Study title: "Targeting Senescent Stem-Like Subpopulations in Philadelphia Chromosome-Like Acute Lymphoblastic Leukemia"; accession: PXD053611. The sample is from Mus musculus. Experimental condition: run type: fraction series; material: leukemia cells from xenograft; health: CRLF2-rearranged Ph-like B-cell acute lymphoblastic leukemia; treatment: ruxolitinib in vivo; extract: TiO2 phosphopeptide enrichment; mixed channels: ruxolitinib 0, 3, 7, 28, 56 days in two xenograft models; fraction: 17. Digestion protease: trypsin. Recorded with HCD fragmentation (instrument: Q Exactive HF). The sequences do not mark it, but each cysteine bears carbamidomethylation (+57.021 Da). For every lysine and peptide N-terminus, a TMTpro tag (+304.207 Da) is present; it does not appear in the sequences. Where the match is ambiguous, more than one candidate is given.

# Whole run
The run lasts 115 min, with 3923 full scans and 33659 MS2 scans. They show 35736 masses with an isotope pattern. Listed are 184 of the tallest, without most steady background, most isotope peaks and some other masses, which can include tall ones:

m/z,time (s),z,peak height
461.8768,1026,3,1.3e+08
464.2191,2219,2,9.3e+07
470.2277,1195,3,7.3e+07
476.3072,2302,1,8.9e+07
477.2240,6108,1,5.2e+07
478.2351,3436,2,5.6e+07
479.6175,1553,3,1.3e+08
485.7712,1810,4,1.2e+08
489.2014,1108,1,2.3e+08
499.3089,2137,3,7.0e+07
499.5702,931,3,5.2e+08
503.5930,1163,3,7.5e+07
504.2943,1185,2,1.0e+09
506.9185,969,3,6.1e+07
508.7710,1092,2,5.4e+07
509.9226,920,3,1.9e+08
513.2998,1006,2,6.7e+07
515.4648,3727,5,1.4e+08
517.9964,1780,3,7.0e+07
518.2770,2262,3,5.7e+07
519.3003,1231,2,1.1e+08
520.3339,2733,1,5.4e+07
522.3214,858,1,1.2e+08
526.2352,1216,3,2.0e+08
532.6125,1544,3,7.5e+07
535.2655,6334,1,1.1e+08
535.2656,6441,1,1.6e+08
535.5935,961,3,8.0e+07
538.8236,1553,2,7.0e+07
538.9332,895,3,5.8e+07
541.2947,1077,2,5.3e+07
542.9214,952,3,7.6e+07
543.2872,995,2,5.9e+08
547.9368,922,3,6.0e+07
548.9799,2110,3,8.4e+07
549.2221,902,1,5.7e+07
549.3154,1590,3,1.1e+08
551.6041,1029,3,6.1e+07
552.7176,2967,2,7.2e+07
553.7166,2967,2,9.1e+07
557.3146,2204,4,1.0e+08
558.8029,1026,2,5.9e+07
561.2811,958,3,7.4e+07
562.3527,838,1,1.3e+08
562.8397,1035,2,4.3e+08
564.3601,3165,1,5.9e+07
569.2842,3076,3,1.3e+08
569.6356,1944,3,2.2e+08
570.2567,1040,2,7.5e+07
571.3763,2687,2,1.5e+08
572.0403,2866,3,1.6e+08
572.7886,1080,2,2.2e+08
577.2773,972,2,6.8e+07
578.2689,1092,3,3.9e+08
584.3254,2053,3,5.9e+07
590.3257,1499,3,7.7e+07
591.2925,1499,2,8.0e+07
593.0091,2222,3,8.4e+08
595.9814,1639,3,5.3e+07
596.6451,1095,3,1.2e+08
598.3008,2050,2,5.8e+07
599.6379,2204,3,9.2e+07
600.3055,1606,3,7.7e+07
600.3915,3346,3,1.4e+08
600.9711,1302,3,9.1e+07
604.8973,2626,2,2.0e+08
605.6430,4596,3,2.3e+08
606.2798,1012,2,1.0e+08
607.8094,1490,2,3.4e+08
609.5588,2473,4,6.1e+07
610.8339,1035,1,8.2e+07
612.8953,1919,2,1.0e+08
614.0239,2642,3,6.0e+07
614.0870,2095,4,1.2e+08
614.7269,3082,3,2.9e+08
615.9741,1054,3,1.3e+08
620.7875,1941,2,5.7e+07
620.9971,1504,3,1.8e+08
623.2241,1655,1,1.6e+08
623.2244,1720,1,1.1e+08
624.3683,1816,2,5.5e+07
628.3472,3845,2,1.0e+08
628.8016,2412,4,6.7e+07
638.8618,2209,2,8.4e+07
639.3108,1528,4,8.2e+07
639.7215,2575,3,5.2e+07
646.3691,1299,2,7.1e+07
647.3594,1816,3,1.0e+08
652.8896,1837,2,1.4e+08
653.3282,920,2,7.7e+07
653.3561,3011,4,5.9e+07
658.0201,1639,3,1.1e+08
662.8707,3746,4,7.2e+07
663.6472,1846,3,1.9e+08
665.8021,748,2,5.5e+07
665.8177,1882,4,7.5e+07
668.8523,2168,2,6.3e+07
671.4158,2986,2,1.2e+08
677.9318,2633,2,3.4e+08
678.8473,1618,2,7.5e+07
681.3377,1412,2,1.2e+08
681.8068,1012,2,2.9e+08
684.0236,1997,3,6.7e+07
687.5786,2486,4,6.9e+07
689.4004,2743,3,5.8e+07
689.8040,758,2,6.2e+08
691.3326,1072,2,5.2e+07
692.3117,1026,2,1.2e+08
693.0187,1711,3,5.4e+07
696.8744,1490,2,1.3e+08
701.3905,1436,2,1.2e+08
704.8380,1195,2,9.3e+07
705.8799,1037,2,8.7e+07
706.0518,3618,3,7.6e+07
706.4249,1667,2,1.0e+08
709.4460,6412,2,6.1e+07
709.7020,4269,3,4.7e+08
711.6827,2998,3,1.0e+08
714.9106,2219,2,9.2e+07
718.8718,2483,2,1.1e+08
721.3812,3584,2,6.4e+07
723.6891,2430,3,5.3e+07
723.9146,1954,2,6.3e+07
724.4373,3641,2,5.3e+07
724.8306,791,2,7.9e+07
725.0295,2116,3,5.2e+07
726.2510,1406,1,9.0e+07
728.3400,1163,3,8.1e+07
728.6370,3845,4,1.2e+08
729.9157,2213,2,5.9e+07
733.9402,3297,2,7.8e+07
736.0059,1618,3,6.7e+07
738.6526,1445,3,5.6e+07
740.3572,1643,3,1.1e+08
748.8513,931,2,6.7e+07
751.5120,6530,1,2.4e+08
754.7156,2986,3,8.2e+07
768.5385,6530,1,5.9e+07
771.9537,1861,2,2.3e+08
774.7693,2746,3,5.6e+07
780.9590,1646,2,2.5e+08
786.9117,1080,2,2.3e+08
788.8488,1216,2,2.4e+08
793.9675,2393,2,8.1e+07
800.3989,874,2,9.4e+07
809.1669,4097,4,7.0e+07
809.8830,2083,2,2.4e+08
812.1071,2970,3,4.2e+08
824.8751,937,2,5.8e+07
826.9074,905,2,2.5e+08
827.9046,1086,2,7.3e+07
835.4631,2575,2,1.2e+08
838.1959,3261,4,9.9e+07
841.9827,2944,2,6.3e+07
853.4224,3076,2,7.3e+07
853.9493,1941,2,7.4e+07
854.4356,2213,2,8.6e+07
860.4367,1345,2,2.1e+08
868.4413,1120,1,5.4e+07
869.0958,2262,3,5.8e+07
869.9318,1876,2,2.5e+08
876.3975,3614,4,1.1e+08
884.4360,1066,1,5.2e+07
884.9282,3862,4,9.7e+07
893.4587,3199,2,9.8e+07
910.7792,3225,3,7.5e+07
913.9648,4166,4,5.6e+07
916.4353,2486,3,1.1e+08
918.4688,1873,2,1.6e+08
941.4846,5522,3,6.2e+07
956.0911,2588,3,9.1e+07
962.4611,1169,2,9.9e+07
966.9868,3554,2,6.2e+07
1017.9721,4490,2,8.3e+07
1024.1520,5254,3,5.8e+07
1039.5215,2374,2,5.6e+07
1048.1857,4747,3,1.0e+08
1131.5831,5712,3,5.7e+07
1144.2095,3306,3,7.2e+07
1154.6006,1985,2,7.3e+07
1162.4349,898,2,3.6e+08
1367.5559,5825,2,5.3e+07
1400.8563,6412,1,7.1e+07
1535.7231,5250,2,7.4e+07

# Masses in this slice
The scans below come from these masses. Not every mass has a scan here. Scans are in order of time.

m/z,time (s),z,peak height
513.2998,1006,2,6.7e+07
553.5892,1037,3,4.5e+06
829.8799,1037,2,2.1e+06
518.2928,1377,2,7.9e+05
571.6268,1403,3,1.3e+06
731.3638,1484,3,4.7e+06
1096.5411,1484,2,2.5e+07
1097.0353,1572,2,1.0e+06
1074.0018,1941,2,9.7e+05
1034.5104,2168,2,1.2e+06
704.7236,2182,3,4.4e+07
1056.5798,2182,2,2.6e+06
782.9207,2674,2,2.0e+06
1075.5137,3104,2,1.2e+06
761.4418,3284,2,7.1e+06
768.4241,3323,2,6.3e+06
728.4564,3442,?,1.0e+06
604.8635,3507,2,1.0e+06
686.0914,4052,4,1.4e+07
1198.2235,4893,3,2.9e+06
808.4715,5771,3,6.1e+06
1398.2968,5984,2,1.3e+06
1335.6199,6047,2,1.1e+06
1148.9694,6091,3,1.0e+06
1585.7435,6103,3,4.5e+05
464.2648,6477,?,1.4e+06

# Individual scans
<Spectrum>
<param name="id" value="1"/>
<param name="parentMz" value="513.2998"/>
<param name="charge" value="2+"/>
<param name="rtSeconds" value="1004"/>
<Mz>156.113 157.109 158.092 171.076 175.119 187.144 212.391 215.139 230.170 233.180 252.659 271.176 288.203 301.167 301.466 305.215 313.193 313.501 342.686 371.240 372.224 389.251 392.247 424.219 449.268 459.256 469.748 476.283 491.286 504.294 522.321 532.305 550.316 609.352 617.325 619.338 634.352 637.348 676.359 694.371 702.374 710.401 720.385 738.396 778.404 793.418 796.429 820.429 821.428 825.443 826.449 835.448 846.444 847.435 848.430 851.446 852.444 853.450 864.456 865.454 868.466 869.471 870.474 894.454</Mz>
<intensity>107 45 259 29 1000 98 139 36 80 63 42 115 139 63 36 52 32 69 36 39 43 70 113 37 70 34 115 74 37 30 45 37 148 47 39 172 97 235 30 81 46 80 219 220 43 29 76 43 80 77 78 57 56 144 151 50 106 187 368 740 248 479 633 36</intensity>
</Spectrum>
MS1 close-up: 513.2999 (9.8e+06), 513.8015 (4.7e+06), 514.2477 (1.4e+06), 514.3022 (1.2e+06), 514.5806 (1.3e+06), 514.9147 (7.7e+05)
What each peak is: 175.119 y1+ +R; 288.203 y2+ +L; 389.251 y3+ +T; 476.283 y4+ +S; 634.352 y6+ +GT; 392.247 b1+ +S; 449.268 b2+ +G; 550.316 b3+ +T; 637.348 b4+ +S; 738.396 b5+ +T; 157.109 y1-H2O+; 158.092 y1-NH3+; 271.176 y2-NH3+; 371.240 y3-H2O+; 372.224 y3-NH3+; 459.256 y4-NH3+; 617.325 y6-NH3+; 532.305 b3-H2O+; 619.338 b4-H2O+; 720.385 b5-H2O+; 522.321 a3+; 609.352 a4+; 710.401 a5+; 504.294 precursor-H2O++; 305.215 tag ion
Top hit: SGTSTLR
Estimated probability: 99%

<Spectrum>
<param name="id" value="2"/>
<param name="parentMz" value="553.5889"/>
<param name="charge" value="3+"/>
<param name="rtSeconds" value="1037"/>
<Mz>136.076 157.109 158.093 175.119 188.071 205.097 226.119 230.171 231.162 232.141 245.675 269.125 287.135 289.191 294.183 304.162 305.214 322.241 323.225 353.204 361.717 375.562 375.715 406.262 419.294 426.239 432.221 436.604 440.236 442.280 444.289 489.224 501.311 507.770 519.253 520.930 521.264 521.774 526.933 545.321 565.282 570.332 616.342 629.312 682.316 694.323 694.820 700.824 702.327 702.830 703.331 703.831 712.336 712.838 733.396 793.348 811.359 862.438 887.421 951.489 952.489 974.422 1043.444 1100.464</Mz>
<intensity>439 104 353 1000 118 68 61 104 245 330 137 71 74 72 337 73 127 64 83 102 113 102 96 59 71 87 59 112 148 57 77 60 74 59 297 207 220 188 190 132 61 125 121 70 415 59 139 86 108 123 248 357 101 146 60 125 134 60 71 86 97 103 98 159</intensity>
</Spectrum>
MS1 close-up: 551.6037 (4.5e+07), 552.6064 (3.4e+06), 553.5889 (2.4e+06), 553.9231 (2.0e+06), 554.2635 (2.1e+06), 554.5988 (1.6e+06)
What each peak is: 175.119 y1+ +R; 304.162 y2+ +E; 432.221 y3+ +Q; 519.253 y4+ +S; 682.316 y5+ +Y; 811.359 y6+ +E; 974.422 y7+ +Y; 231.162 b1++ +R; 489.224 b5++; 157.109 y1-H2O+; 158.093 y1-NH3+; 287.135 y2-NH3+; 793.348 y6-H2O+; 1043.444 y8-H3PO4+; 1100.464 y9-H3PO4+; 501.311 b2-NH3+; 294.183 b3-H3PO4++; 375.715 b4-H3PO4++; 440.236 b5-H3PO4++; 565.282 b7-H3PO4++; 629.312 b8-H3PO4++; 520.930 precursor-H3PO4+++; 136.076 immonium Y; 305.214 tag ion; 521.264 precursor-H3PO4+++ isotope
Top hit: RGS[Phospho]YEYSQER
Estimated probability: 99%

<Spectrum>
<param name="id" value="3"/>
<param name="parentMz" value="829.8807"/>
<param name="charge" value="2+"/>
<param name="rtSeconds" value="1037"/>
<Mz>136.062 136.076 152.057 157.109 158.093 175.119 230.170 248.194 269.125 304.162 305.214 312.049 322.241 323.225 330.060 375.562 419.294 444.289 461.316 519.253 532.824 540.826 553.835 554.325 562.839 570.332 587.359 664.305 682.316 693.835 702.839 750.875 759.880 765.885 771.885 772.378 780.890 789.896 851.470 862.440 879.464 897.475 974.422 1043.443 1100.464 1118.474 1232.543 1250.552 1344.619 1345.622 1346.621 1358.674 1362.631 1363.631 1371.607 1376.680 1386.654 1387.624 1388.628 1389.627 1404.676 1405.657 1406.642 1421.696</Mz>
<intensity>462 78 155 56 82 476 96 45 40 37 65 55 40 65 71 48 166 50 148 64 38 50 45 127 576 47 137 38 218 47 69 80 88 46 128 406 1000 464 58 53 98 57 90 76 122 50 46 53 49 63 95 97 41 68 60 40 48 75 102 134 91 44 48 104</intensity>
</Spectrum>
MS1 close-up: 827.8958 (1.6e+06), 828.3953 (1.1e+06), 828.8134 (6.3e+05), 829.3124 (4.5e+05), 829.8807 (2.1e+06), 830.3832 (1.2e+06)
The same neutral mass as scan 2, in a different charge state and at about the same time. The peaks in common include scan 2's y1+, y2+, y4+, y5+ and y7+.
What each peak is: 175.119 y1+ +R; 304.162 y2+ +E; 519.253 y4+ +SQ; 682.316 y5+ +Y; 974.422 y7+ +YE; 461.316 b1+ +R; 157.109 y1-H2O+; 158.093 y1-NH3+; 664.305 y5-H2O+; 1043.443 y8-H3PO4+; 1100.464 y9-H3PO4+; 587.359 b3-H3PO4+; 879.464 b5-H3PO4+; 1386.654 b9-H3PO4+; 693.835 b9-H3PO4++; 780.890 precursor-H3PO4++; 136.076 immonium Y; 305.214 tag ion
Top hit: RGS[Phospho]YEYSQER
Estimated probability: 99%

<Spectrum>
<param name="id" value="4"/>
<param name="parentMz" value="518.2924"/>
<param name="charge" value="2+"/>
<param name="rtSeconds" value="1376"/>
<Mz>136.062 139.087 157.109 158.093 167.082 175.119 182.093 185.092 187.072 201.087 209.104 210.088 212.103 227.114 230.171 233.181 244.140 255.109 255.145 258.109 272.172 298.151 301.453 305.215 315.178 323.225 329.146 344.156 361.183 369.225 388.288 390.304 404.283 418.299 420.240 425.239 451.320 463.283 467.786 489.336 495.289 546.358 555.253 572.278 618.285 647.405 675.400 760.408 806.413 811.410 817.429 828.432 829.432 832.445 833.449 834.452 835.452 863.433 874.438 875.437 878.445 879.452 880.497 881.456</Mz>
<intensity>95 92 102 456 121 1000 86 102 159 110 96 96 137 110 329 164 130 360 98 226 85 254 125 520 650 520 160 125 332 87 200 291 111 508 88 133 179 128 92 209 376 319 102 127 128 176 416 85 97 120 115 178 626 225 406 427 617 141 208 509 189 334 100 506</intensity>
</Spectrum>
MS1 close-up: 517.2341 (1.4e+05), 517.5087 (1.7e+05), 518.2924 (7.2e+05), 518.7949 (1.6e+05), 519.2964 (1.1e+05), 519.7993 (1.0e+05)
What each peak is: none made
Top hit: unknown

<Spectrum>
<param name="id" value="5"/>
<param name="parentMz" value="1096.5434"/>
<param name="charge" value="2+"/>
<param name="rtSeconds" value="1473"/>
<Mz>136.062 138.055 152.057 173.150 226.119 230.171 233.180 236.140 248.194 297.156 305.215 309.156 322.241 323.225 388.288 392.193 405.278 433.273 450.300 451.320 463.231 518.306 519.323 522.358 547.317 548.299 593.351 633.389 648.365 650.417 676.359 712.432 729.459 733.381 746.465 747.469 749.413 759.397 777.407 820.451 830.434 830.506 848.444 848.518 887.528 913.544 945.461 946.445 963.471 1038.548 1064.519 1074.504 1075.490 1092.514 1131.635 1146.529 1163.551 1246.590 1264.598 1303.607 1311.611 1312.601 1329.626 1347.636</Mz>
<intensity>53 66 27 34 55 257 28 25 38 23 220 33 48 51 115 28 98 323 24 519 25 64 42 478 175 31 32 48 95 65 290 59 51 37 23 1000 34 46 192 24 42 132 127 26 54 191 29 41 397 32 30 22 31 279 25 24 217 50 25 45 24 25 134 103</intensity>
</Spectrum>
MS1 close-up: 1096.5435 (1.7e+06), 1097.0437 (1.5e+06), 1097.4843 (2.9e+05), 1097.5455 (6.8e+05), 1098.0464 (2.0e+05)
What each peak is: 451.320 y1+ +K; 522.358 y2+ +A; 650.417 y3+ +Q; 747.469 y4+ +P; 433.273 b1+ +Q; 547.317 b2+ +N; 676.359 b3+ +E; 777.407 b4+ +T; 848.444 b5+ +A; 963.471 b6+ +D; 1092.514 b7+ +E; 1163.551 b8+ +A; 1264.598 b9+ +T; 633.389 y3-NH3+; 729.459 y4-H2O+; 830.506 y5-H3PO4+; 1131.635 y8-H3PO4+; 759.397 b4-H2O+; 830.434 b5-H2O+; 945.461 b6-H2O+; 946.445 b6-NH3+; 1074.504 b7-H2O+; 1075.490 b7-NH3+; 1146.529 b8-NH3+; 1246.590 b9-H2O+; 1347.636 b10-H3PO4+; 405.278 a1+; 519.323 a2+; 648.365 a3+; 749.413 a4+; 820.451 a5+; 1064.519 a7+; 226.119 internal-PQ; 297.156 internal-PQA; 305.215 tag ion
Top hit: QNETADEATT[Phospho]PQAK
Estimated probability: 90%
Also possible: QNETADEAT[Phospho]TPQAK (confidence 10%)
The fragments leave the site open.

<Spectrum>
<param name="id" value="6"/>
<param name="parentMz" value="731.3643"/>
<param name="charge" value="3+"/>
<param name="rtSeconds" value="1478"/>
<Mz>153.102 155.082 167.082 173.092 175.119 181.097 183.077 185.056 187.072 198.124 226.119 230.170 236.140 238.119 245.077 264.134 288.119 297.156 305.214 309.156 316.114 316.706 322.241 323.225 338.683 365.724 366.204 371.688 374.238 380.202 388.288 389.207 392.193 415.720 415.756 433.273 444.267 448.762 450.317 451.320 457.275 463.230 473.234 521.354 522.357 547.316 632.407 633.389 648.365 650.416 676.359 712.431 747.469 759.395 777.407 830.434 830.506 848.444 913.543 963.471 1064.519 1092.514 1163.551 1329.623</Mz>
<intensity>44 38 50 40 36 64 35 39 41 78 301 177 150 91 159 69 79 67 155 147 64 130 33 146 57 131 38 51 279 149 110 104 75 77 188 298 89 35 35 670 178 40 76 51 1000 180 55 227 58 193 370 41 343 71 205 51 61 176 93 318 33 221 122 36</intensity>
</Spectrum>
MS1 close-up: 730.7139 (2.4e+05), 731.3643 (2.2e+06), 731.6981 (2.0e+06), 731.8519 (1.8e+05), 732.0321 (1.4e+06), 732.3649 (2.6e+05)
Same neutral mass as scan 5, in a different charge state and at about the same time. The peaks in common include scan 5's b5+, b6+, b7+, b8+, y1+, y2+, y3+ and y4+.
What each peak is: 451.320 y1+ +K; 522.357 y2+ +A; 650.416 y3+ +Q; 747.469 y4+ +P; 374.238 y4++; 433.273 b1+ +Q; 547.316 b2+ +N; 676.359 b3+ +E; 777.407 b4+ +T; 848.444 b5+ +A; 963.471 b6+ +D; 1092.514 b7+ +E; 1163.551 b8+ +A; 632.407 y3-H2O+; 633.389 y3-NH3+; 365.724 y4-NH3++; 830.506 y5-H3PO4+; 415.756 y5-H3PO4++; 759.395 b4-H2O+; 830.434 b5-H2O+; 648.365 a3+; 1064.519 a7+; 155.082 internal-TA-H2O; 173.092 internal-TA; 187.072 internal-AD; 198.124 internal-PQ-CO; 226.119 internal-PQ; 245.077 internal-DE; 288.119 internal-TAD; 297.156 internal-PQA; 316.114 internal-ADE; 305.214 tag ion
Top hit: QNETADEATT[Phospho]PQAK
Estimated probability: 98%

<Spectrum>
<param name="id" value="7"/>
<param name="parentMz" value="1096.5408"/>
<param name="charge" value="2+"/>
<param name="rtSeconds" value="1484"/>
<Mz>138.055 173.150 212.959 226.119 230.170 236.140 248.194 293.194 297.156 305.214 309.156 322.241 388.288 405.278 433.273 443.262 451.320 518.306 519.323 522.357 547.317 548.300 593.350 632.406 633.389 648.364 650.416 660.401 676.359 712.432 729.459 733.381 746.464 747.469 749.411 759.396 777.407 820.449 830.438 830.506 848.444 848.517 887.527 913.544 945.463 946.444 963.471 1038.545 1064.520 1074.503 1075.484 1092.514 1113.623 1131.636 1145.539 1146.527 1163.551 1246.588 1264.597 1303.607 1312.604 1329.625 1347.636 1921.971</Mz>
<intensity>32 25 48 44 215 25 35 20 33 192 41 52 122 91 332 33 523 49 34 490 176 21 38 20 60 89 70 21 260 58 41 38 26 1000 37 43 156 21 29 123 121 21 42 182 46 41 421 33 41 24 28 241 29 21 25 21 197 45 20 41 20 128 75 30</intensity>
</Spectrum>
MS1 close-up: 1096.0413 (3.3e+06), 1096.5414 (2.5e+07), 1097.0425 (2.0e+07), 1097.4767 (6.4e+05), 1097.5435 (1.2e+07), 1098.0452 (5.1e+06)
Same neutral mass as scan 6, at another charge and at about the same time. Recurring here: that scan's b5+, b6+, b7+, b8+, y1+, y2+, y3+ and y4+.
What each peak is: 451.320 y1+ +K; 522.357 y2+ +A; 650.416 y3+ +Q; 747.469 y4+ +P; 433.273 b1+ +Q; 547.317 b2+ +N; 676.359 b3+ +E; 777.407 b4+ +T; 848.444 b5+ +A; 963.471 b6+ +D; 1092.514 b7+ +E; 1163.551 b8+ +A; 1264.597 b9+ +T; 632.406 y3-H2O+; 633.389 y3-NH3+; 729.459 y4-H2O+; 830.506 y5-H3PO4+; 1131.636 y8-H3PO4+; 759.396 b4-H2O+; 830.438 b5-H2O+; 945.463 b6-H2O+; 946.444 b6-NH3+; 1074.503 b7-H2O+; 1075.484 b7-NH3+; 1145.539 b8-H2O+; 1146.527 b8-NH3+; 1246.588 b9-H2O+; 1347.636 b10-H3PO4+; 405.278 a1+; 519.323 a2+; 648.364 a3+; 749.411 a4+; 820.449 a5+; 1064.520 a7+; 226.119 internal-PQ; 297.156 internal-PQA; 305.214 tag ion
Top hit: QNETADEATT[Phospho]PQAK
Estimated probability: 90%
Also possible: QNETADEAT[Phospho]TPQAK (confidence 10%)
The fragments leave the site open.

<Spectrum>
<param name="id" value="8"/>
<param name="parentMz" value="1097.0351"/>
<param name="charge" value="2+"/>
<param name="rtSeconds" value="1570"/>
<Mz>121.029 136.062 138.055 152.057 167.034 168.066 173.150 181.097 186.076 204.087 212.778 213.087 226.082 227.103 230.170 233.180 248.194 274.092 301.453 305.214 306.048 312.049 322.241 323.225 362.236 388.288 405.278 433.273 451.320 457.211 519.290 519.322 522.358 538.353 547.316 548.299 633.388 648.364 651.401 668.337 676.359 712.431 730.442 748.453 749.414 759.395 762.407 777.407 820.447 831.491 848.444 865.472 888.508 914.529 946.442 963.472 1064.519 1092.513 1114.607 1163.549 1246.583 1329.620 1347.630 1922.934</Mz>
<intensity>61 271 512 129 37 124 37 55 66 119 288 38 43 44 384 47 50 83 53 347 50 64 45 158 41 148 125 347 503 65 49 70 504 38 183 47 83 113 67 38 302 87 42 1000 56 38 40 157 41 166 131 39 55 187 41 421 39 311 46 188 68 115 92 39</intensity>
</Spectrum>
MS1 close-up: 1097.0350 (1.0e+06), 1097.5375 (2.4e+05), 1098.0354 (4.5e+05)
Relative to scan 5, the neutral mass is about 0.98 Da heavier. The peaks in common include scan 5's b3+, b4+, b5+, b6+, b7+, b8+, y1+ and y2+. Moved by the same mass: scan 5's y3+ to 651.401, y4+ to 748.453.
What each peak is: 451.320 y1+ +K; 522.358 y2+ +A; 651.401 y3+ +Q[Deamidated]; 748.453 y4+ +P; 433.273 b1+ +Q; 547.316 b2+ +N; 676.359 b3+ +E; 777.407 b4+ +T; 848.444 b5+ +A; 963.472 b6+ +D; 1092.513 b7+ +E; 1163.549 b8+ +A; 633.388 y3-H2O+; 730.442 y4-H2O+; 831.491 y5-H2O+; 759.395 b4-H2O+; 946.442 b6-NH3+; 1246.583 b9-H3PO4+; 1347.630 b10-H3PO4+; 405.278 a1+; 519.322 a2+; 648.364 a3+; 749.414 a4+; 820.447 a5+; 1064.519 a7+; 227.103 internal-PQ[Deamidated]; 305.214 tag ion
Top hit: QNETADEAT[Phospho]TPQ[Deamidated]AK
Estimated probability: 90%

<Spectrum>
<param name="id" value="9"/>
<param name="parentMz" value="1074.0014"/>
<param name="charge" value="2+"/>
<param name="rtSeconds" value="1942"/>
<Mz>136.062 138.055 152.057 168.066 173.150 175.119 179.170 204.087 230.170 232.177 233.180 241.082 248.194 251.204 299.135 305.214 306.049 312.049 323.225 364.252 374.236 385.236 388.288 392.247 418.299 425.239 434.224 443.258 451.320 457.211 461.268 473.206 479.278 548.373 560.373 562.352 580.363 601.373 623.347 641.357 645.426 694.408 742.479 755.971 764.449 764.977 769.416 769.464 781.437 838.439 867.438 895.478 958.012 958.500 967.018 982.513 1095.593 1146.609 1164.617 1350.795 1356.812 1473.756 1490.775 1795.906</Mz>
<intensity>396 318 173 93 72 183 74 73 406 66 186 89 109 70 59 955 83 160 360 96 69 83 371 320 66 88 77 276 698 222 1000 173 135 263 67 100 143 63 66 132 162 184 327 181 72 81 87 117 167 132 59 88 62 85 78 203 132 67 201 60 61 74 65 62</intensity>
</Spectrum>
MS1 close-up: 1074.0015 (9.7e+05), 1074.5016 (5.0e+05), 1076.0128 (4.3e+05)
What each peak is: 451.320 y1+ +K; 580.363 y2+ +E; 694.408 y3+ +N; 781.437 y4+ +S; 895.478 y5+ +N; 982.513 y6+ +S; 1095.593 y7+ +L; 392.247 b1+ +S; 562.352 y2-H2O+; 1164.617 y8-H3PO4+; 1490.775 y11-H3PO4+; 461.268 b2-H3PO4+; 364.252 a1+; 305.214 tag ion
Top hit: SS[Phospho]PTQS[Phospho]LSNSNEK
Estimated probability: 75%
Also possible: SSPT[Phospho]QS[Phospho]LSNSNEK (confidence 15%); SS[Phospho]PT[Phospho]QSLSNSNEK (confidence 5%)
The fragments leave the site open.

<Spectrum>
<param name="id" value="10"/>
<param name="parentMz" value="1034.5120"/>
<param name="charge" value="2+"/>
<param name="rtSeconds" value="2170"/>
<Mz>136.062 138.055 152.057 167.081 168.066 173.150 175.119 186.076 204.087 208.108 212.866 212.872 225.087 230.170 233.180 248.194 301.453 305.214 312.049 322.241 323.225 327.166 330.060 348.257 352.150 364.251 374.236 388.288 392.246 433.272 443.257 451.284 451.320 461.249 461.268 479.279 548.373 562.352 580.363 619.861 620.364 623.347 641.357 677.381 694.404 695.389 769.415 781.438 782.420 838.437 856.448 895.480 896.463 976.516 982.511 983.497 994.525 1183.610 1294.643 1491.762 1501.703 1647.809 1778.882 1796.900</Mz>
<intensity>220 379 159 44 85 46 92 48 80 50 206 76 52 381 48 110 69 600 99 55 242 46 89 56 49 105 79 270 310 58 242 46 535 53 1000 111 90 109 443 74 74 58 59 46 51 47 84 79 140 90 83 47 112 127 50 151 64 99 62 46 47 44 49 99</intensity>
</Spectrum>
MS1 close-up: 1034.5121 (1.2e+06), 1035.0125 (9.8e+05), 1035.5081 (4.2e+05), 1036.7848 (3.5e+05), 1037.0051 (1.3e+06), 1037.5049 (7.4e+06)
What each peak is: 451.320 y1+ +K; 580.363 y2+ +E; 695.389 y3+ +N[Deamidated]; 782.420 y4+ +S; 896.463 y5+ +N; 983.497 y6+ +S; 392.246 b1+ +S; 479.279 b2+ +S; 677.381 b4+ +PT; 562.352 y2-H2O+; 1491.762 y11-H3PO4+; 461.268 b2-H2O+; 364.251 a1+; 451.284 a2+; 327.166 internal-PTQ; 305.214 tag ion
Top hit: SSPTQS[Phospho]LSNSN[Deamidated]EK
Estimated probability: 85%

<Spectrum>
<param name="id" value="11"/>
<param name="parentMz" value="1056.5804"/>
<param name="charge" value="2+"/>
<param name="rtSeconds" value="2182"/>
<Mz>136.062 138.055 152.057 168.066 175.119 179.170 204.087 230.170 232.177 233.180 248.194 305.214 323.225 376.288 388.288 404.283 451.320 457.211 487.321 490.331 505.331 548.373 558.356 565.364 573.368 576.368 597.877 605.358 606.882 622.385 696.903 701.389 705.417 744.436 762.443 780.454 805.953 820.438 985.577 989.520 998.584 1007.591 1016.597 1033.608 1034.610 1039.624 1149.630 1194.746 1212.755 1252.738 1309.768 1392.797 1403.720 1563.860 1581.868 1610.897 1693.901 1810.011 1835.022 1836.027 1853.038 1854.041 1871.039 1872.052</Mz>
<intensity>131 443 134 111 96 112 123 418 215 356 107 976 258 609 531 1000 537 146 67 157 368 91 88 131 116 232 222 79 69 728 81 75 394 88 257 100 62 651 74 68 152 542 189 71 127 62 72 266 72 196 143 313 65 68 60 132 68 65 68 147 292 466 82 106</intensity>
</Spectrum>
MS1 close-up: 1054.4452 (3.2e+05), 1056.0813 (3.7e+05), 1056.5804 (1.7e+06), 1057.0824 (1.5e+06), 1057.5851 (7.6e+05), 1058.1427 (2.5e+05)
What each peak is: 451.320 y1+ +K; 565.364 y2+ +N; 622.385 y3+ +G; 404.283 b1+ +V; 505.331 b2+ +T; 576.368 b3+ +A; 705.417 b4+ +E; 820.438 b5+ +D; 1252.738 b6+ +K; 1309.768 b7+ +G; 605.358 y3-NH3+; 762.443 y5-H3PO4+; 1194.746 y6-H3PO4+; 597.877 y6-H3PO4++; 1610.897 y10-H3PO4+; 805.953 y10-H3PO4++; 487.321 b2-H2O+; 558.356 b3-H2O+; 1392.797 b8-H3PO4+; 696.903 b8-H3PO4++; 1563.860 b10-H3PO4+; 376.288 a1+; 548.373 a3+; 1007.591 precursor-H3PO4++; 490.331 internal-KG; 305.214 tag ion
Top hit: VTAEDKGT[Phospho]GNK
Estimated probability: 99%

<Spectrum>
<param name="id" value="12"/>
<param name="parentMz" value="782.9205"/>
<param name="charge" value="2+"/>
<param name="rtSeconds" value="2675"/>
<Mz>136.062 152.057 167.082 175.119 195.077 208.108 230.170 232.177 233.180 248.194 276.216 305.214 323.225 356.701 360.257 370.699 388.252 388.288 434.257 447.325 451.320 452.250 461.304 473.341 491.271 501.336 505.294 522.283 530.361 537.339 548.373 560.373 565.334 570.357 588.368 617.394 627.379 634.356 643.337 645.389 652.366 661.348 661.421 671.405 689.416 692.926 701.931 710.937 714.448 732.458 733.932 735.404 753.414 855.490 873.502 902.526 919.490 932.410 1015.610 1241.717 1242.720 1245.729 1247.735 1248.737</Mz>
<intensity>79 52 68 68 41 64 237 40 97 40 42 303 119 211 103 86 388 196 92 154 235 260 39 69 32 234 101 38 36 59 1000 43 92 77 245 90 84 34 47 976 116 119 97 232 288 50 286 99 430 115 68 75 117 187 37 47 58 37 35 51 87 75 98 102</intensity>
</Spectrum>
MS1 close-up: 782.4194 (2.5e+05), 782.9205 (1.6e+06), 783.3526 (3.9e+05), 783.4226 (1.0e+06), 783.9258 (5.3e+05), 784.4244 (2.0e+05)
What each peak is: 451.320 y1+ +K; 548.373 y2+ +P; 452.250 b1+ +M[Oxidation]; 565.334 b2+ +I; 652.366 b3+ +S; 753.414 b4+ +T; 530.361 y2-H2O+; 617.394 y3-H3PO4+; 714.448 y4-H3PO4+; 902.526 y6-H3PO4+; 1015.610 y7-H3PO4+; 501.336 b2-CH4SO+; 588.368 b3-CH4SO+; 634.356 b3-H2O+; 689.416 b4-CH4SO+; 735.404 b4-H2O+; 919.490 b6-H3PO4+; 537.339 a2+; 733.932 precursor-H3PO4++; 305.214 tag ion
Top hit: M[Oxidation]ISTPS[Phospho]PK
Estimated probability: 98%

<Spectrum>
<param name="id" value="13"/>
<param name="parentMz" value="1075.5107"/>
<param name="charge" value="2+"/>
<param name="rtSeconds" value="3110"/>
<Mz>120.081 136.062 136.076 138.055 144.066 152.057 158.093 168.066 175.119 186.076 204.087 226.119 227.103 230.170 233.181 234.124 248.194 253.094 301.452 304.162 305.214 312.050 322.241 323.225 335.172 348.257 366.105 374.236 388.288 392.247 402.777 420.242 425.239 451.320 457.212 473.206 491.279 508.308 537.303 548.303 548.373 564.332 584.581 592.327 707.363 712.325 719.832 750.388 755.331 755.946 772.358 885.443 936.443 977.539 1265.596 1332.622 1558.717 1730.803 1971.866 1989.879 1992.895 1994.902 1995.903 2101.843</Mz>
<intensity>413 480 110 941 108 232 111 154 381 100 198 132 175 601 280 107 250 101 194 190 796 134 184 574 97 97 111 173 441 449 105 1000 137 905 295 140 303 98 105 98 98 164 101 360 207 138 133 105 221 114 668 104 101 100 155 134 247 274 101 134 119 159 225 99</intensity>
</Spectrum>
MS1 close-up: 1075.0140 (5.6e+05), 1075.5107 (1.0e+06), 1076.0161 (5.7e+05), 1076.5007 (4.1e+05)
What each peak is: 175.119 y1+ +R; 304.162 y2+ +E; 772.358 y6+; 885.443 y7+ +L; 1332.622 y11+; 1558.717 y13+ +PE; 1730.803 y15+ +AT; 420.242 b1+ +D; 491.279 b2+ +A; 592.327 b3+ +T; 1265.596 b9+; 158.093 y1-NH3+; 755.331 y6-NH3+; 392.247 a1+; 564.332 a3+; 305.214 tag ion
Top hit: DATPESCSLLPQNEER
Estimated probability: 90%

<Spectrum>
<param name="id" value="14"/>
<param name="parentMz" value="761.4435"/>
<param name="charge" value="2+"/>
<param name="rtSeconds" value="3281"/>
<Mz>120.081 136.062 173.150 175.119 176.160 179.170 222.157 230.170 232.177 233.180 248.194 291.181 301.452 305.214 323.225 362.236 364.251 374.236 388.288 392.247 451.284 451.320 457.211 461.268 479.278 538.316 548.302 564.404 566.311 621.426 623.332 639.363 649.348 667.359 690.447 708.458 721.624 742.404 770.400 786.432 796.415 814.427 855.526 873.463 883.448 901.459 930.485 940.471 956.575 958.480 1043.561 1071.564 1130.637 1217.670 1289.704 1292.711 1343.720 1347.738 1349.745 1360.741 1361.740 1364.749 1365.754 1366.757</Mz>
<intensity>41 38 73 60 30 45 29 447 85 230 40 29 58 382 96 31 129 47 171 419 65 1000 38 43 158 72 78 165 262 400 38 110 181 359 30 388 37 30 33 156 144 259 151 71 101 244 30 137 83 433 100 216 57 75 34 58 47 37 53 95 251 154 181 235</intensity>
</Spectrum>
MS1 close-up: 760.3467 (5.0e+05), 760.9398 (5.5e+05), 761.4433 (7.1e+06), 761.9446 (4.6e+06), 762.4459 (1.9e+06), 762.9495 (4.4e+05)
What each peak is: 451.320 y1+ +K; 564.404 y2+ +I; 621.426 y3+ +G; 708.458 y4+ +S; 855.526 y5+ +F; 956.575 y6+ +T; 1130.637 y8+ +SS; 392.247 b1+ +S; 479.278 b2+ +S; 566.311 b3+ +S; 667.359 b4+ +T; 814.427 b5+ +F; 901.459 b6+ +S; 958.480 b7+ +G; 1071.564 b8+ +I; 690.447 y4-H2O+; 461.268 b2-H2O+; 548.302 b3-H2O+; 649.348 b4-H2O+; 796.415 b5-H2O+; 883.448 b6-H2O+; 940.471 b7-H2O+; 364.251 a1+; 451.284 a2+; 538.316 a3+; 639.363 a4+; 786.432 a5+; 873.463 a6+; 930.485 a7+; 120.081 immonium F; 305.214 tag ion
Top hit: SSSTFSGIK
Estimated probability: 99%

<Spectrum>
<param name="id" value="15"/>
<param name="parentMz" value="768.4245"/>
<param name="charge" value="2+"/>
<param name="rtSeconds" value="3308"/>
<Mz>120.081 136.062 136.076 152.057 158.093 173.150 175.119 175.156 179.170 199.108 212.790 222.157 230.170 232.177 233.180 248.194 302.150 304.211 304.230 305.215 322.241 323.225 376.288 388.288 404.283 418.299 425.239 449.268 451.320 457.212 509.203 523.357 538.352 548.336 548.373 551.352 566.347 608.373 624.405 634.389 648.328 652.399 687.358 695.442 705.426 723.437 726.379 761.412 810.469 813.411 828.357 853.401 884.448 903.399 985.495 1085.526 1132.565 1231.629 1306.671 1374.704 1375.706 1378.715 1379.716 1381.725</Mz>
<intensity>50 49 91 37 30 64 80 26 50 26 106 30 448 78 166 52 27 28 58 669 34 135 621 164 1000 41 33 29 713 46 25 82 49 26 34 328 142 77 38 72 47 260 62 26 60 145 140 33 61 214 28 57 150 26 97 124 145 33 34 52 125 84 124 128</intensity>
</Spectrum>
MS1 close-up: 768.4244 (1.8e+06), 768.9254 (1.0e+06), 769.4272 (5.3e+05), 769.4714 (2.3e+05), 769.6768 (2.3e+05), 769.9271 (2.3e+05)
What each peak is: 451.320 y1+ +K; 566.347 y2+ +D; 726.379 y3+ +C; 813.411 y4+ +S; 884.448 y5+ +A; 985.495 y6+ +T; 1132.565 y7+ +F; 404.283 b1+ +V; 551.352 b2+ +F; 652.399 b3+ +T; 723.437 b4+ +A; 810.469 b5+ +S; 1085.526 b7+ +CD; 548.336 y2-H2O+; 634.389 b3-H2O+; 705.426 b4-H2O+; 376.288 a1+; 523.357 a2+; 624.405 a3+; 695.442 a4+; 120.081 immonium F; 305.215 tag ion
Top hit: VFTASCDK
Estimated probability: 99%

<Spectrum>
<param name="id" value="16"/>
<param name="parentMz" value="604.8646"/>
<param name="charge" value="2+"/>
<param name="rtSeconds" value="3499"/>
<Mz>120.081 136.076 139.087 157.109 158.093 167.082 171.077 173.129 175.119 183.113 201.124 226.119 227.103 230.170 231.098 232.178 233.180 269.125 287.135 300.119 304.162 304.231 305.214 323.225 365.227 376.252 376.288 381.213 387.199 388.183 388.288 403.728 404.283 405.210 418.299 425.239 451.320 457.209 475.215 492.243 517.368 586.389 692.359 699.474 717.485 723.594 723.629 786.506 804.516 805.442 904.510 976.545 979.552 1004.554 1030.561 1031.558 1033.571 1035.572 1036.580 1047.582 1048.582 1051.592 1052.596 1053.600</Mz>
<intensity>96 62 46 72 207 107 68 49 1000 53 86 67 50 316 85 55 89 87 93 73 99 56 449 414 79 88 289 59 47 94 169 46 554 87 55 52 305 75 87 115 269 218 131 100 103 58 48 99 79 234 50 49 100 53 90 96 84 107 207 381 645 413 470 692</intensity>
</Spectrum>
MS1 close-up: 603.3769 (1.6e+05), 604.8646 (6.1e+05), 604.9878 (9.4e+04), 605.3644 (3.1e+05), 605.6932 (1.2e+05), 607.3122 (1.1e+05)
What each peak is: 175.119 y1+ +R; 304.162 y2+ +E; 405.210 y3+ +T; 492.243 y4+ +S; 692.359 y6+ +SI; 805.442 y7+ +L; 404.283 b1+ +V; 517.368 b2+ +L; 717.485 b4+ +SI; 804.516 b5+ +S; 157.109 y1-H2O+; 158.093 y1-NH3+; 287.135 y2-NH3+; 387.199 y3-H2O+; 388.183 y3-NH3+; 475.215 y4-NH3+; 586.389 b3-H2O+; 699.474 b4-H2O+; 786.506 b5-H2O+; 376.288 a1+; 305.214 tag ion
Top hit: VLSISTER
Estimated probability: 99%

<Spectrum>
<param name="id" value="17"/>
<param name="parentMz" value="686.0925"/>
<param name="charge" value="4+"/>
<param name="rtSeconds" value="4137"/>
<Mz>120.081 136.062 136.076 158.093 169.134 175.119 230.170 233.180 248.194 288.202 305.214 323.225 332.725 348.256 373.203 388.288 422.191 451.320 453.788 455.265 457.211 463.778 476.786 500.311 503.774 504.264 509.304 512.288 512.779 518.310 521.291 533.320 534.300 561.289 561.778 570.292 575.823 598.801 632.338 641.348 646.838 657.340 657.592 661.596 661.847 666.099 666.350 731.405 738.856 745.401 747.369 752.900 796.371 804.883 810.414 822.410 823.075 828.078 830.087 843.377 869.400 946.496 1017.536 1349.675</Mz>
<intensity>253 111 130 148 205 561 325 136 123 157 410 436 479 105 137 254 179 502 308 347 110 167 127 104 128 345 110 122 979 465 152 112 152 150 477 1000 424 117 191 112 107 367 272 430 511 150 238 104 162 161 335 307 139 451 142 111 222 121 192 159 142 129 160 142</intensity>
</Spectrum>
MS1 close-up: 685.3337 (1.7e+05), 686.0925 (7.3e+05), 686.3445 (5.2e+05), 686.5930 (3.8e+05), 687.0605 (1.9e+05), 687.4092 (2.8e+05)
What each peak is: none made
Top hit: unknown

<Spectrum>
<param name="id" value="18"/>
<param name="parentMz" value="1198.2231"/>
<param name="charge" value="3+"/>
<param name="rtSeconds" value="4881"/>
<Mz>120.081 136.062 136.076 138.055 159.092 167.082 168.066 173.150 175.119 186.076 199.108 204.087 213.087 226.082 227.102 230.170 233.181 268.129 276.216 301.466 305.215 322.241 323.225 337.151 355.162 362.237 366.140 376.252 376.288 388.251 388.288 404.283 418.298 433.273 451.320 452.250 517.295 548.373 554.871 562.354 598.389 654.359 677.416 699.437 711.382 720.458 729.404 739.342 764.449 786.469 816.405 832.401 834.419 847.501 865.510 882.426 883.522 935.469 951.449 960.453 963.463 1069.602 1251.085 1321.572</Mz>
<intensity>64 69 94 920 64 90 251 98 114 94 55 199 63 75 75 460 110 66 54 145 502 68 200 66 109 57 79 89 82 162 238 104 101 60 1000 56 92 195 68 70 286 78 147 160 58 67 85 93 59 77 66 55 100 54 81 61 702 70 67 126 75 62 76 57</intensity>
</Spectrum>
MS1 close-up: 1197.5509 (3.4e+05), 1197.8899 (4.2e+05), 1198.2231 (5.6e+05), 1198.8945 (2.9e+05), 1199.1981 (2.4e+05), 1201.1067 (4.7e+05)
What each peak is: 451.320 y1+ +K; 598.389 y2+ +F; 699.437 y3+ +T; 786.469 y4+ +S; 883.522 y5+ +P; 1069.602 y6+ +W; 452.250 b1+ +M[Oxidation]; 865.510 y5-H2O+; 834.419 y12-NH3++; 517.295 b2-CH4SO+; 337.151 internal-PEQ-H2O; 355.162 internal-PEQ; 120.081 immonium F; 159.092 immonium W; 305.215 tag ion
Top hit: M[Oxidation]ES[Phospho]TEENEDRLATSSPEQSWPSTFK via the M+2 peak
Estimated probability: 40%
Also possible: M[Oxidation]EST[Phospho]EENEDRLATSSPEQSWPSTFK via the M+2 peak (confidence 20%); M[Oxidation]ESTEENEDRLATSS[Phospho]PEQSWPSTFK via the M+2 peak (confidence 10%); M[Oxidation]ESTEENEDRLATSSPEQS[Phospho]WPSTFK via the M+2 peak (confidence 5%)
The fragments leave the site open.

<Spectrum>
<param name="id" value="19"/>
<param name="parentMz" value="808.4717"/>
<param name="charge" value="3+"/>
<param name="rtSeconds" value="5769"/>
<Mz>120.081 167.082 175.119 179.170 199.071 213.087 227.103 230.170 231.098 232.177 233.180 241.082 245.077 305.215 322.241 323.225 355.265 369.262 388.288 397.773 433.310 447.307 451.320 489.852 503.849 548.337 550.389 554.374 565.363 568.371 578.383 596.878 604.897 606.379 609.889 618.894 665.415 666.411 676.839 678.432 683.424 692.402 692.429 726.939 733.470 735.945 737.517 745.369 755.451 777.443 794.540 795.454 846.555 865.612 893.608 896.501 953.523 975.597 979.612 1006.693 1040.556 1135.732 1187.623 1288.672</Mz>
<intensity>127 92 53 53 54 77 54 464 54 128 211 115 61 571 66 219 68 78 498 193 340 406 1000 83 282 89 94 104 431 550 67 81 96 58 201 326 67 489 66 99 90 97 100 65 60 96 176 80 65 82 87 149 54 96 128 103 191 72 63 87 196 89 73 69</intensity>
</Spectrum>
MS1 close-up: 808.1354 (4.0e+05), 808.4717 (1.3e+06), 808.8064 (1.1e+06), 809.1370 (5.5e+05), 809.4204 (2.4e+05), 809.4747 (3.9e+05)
What each peak is: 451.320 y1+ +K; 565.363 y2+ +N; 666.411 y3+ +T; 795.454 y4+ +E; 896.501 y5+ +T; 953.523 y6+ +G; 1040.556 y7+ +S; 1187.623 y8+ +F; 1288.672 y9+ +T; 737.517 b1+ +K; 369.262 b1++; 794.540 b2+ +G; 397.773 b2++; 893.608 b3+ +V; 447.307 b3++; 1006.693 b4+ +L; 503.849 b4++; 1135.732 b5+ +E; 568.371 b5++; 618.894 b6++ +T; 692.429 b7++ +F; 735.945 b8++ +S; 433.310 y1-H2O+; 548.337 y2-NH3+; 777.443 y4-H2O+; 609.889 b6-H2O++; 683.424 b7-H2O++; 726.939 b8-H2O++; 755.451 b9-H2O++; 865.612 a3+; 213.087 internal-ET-H2O; 231.098 internal-ET; 120.081 immonium F; 305.215 tag ion
Top hit: KGVLETFSGTETNK
Estimated probability: 99%

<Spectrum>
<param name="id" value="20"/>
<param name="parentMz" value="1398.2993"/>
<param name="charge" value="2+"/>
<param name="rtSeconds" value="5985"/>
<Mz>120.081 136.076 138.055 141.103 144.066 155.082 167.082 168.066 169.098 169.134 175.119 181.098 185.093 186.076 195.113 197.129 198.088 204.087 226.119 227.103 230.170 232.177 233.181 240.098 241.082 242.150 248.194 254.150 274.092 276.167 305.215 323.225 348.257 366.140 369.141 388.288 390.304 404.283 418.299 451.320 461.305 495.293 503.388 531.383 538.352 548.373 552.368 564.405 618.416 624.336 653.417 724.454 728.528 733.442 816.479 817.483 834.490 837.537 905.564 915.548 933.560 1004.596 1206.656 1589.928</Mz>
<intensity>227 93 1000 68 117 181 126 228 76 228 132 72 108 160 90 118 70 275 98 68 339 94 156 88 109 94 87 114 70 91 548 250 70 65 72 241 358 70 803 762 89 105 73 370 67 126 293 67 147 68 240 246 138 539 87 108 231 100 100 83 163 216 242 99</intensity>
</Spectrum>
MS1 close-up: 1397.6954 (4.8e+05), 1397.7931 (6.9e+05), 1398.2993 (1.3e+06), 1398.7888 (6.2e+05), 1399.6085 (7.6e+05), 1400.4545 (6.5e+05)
What each peak is: 451.320 y1+ +K; 552.368 y2+ +T; 653.417 y3+ +T; 724.454 y4+ +A; 837.537 y5+ +L; 418.299 b1+ +L; 531.383 b2+ +L; 618.416 b3+ +S; 733.442 b4+ +D; 834.490 b5+ +T; 933.560 b6+ +V; 1004.596 b7+ +A; 1206.656 b9+ +SD; 816.479 b5-H2O+; 915.548 b6-H2O+; 390.304 a1+; 503.388 a2+; 905.564 a6+; 155.082 internal-PG; 242.150 internal-LQ; 254.150 internal-PGV; 495.293 internal-PGVLQ; 305.215 tag ion; 817.483 b5-H2O+ isotope
Top hit: LLSDTVASDPGVLQQQLATTK via the M+2 peak
Estimated probability: 95%

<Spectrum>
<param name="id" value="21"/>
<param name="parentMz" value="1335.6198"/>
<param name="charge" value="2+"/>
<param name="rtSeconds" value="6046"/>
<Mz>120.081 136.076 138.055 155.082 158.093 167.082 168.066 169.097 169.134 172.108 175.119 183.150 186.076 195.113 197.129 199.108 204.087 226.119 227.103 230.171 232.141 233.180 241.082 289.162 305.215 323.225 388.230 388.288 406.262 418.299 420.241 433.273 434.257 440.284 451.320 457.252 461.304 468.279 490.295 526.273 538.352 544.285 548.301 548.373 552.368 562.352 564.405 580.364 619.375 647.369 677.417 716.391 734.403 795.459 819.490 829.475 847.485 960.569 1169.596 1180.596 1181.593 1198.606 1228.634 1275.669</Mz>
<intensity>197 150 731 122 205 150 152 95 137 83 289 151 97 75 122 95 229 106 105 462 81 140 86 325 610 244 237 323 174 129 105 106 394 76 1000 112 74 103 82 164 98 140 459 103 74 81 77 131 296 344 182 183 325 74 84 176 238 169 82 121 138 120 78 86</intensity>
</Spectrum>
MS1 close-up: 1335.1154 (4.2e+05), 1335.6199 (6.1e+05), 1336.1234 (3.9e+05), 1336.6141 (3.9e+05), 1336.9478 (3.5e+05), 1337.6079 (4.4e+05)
What each peak is: 175.119 y1+ +R; 232.141 y2+ +G; 289.162 y3+ +G; 388.230 y4+ +V; 434.257 b1+ +E; 548.301 b2+ +N; 647.369 b3+ +V; 734.403 b4+ +S; 847.485 b5+ +L; 960.569 b6+ +L; 1275.669 b9+ +AED; 158.093 y1-NH3+; 457.252 y5-H3PO4+; 544.285 y6-H3PO4+; 716.391 b4-H2O+; 829.475 b5-H2O+; 406.262 a1+; 619.375 a3+; 819.490 a5+; 305.215 tag ion
Top hit: ENVSLLAEDLEES[Phospho]LTSS[Phospho]VGGR via the M+1 peak
Estimated probability: 55%
Also possible: ENVSLLAEDLEESLT[Phospho]SS[Phospho]VGGR via the M+1 peak (confidence 30%)
The fragments leave the site open.

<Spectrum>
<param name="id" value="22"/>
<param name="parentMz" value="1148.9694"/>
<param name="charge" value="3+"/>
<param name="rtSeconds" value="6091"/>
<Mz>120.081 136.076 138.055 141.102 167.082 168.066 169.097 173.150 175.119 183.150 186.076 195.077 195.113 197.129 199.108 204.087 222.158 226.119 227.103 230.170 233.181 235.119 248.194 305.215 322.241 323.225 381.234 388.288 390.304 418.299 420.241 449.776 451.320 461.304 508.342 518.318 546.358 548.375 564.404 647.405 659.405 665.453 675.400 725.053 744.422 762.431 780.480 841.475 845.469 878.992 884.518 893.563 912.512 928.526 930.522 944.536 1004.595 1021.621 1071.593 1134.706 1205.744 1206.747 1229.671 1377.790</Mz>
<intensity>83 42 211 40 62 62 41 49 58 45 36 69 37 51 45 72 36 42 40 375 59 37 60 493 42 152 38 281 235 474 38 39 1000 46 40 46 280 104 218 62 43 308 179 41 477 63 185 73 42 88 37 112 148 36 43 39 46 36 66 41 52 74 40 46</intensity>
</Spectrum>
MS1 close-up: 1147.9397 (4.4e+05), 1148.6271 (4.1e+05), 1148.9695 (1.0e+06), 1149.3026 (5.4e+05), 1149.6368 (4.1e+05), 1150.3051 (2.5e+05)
What each peak is: 451.320 y1+ +K; 564.404 y2+ +L; 665.453 y3+ +T; 780.480 y4+ +D; 893.563 y5+ +L; 1021.621 y6+ +Q; 1134.706 y7+ +L; 1205.744 y8+ +A; 1377.790 y10+ +GD; 418.299 b1+ +L; 546.358 b2+ +Q; 675.400 b3+ +E; 1004.595 y6-NH3+; 744.422 b4-H3PO4+; 841.475 b5-H3PO4+; 912.512 b6-H3PO4+; 878.992 b11-H3PO4++; 928.526 b12-H3PO4++; 390.304 a1+; 647.405 a3+; 141.102 internal-PA-CO; 169.097 internal-PA; 199.108 internal-PE-CO; 227.103 internal-PE; 659.405 internal-PEK; 845.469 internal-PEKGE; 884.518 internal-PAPEKG; 944.536 internal-PEKGEV; 305.215 tag ion; 1206.747 y8+ isotope
Top hit: LQES[Phospho]PAPEKGEVLGDALQLDTLK via the M+1 peak
Estimated probability: 99%

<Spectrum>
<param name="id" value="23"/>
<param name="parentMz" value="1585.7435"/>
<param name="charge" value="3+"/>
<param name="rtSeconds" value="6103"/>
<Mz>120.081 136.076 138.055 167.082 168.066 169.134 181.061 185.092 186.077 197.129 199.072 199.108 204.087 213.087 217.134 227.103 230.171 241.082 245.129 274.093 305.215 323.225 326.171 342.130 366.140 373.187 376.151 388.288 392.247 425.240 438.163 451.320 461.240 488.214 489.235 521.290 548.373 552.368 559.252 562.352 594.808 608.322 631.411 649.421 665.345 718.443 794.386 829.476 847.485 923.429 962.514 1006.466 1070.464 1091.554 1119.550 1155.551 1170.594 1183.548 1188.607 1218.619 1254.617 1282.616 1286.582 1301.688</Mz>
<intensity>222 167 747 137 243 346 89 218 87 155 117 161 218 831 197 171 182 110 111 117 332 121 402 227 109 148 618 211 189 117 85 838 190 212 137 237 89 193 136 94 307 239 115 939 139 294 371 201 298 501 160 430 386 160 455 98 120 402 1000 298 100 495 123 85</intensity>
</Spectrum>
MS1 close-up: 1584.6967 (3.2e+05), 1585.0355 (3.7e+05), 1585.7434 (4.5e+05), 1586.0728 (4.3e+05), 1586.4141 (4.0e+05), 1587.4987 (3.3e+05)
What each peak is: 451.320 y1+ +K; 552.368 y2+ +T; 649.421 y3+ +P; 1286.582 y8+; 392.247 b1+ +S; 521.290 b2+ +E; 608.322 b3+ +S; 665.345 b4+ +G; 794.386 b5+ +E; 923.429 b6+ +E; 1070.464 b7+ +M[Oxidation]; 1183.548 b8+ +L; 1282.616 b9+ +V; 631.411 y3-H2O+; 718.443 y4-H3PO4+; 847.485 y5-H3PO4+; 962.514 y6-H3PO4+; 1091.554 y7-H3PO4+; 1188.607 y8-H3PO4+; 594.808 y8-H3PO4++; 1301.688 y9-H3PO4+; 1006.466 b7-CH4SO+; 1119.550 b8-CH4SO+; 1218.619 b9-CH4SO+; 1155.551 a8+; 1254.617 a9+; 169.134 internal-VP-CO; 185.092 internal-PD-CO; 197.129 internal-VP; 199.108 internal-PT; 213.087 internal-PD; 217.134 internal-PF-CO; 227.103 internal-PE; 245.129 internal-PF; 326.171 internal-PVE; 342.130 internal-PED; 373.187 internal-PFQ; 376.151 internal-PDY; 425.240 internal-PVEV; 488.214 internal-PFQD; 489.235 internal-EM[Oxidation]LV; 559.252 internal-PFQDA; 120.081 immonium F; 136.076 immonium Y; 305.215 tag ion
Top hit: SESGEEM[Oxidation]LVPFQDAPVEVEENTELPDYLPEDES[Phospho]PTK via the M+1 peak
Estimated probability: 95%

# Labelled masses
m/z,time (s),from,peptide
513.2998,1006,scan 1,SGTSTLR
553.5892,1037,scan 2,RGS[Phospho]YEYSQER
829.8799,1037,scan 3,RGS[Phospho]YEYSQER
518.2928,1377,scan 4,unknown
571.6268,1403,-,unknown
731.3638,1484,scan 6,QNETADEATT[Phospho]PQAK
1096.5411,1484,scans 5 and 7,QNETADEATT[Phospho]PQAK (site uncertain)
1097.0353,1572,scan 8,QNETADEAT[Phospho]TPQ[Deamidated]AK
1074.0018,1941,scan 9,SS[Phospho]PTQS[Phospho]LSNSNEK (site uncertain)
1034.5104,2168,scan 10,SSPTQS[Phospho]LSNSN[Deamidated]EK
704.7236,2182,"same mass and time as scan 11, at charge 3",VTAEDKGT[Phospho]GNK
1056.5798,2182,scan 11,VTAEDKGT[Phospho]GNK
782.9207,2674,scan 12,M[Oxidation]ISTPS[Phospho]PK
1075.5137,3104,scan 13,DATPESCSLLPQNEER
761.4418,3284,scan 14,SSSTFSGIK
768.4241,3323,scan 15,VFTASCDK
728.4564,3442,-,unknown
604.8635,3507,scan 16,VLSISTER
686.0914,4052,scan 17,unknown
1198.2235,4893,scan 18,M[Oxidation]ES[Phospho]TEENEDRLATSSPEQSWPSTFK via the M+2 peak (only a guess)
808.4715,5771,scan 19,KGVLETFSGTETNK
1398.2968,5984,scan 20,LLSDTVASDPGVLQQQLATTK via the M+2 peak
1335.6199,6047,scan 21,ENVSLLAEDLEES[Phospho]LTSS[Phospho]VGGR via the M+1 peak (site uncertain)
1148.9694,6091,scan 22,LQES[Phospho]PAPEKGEVLGDALQLDTLK via the M+1 peak
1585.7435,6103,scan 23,SESGEEM[Oxidation]LVPFQDAPVEVEENTELPDYLPEDES[Phospho]PTK via the M+1 peak
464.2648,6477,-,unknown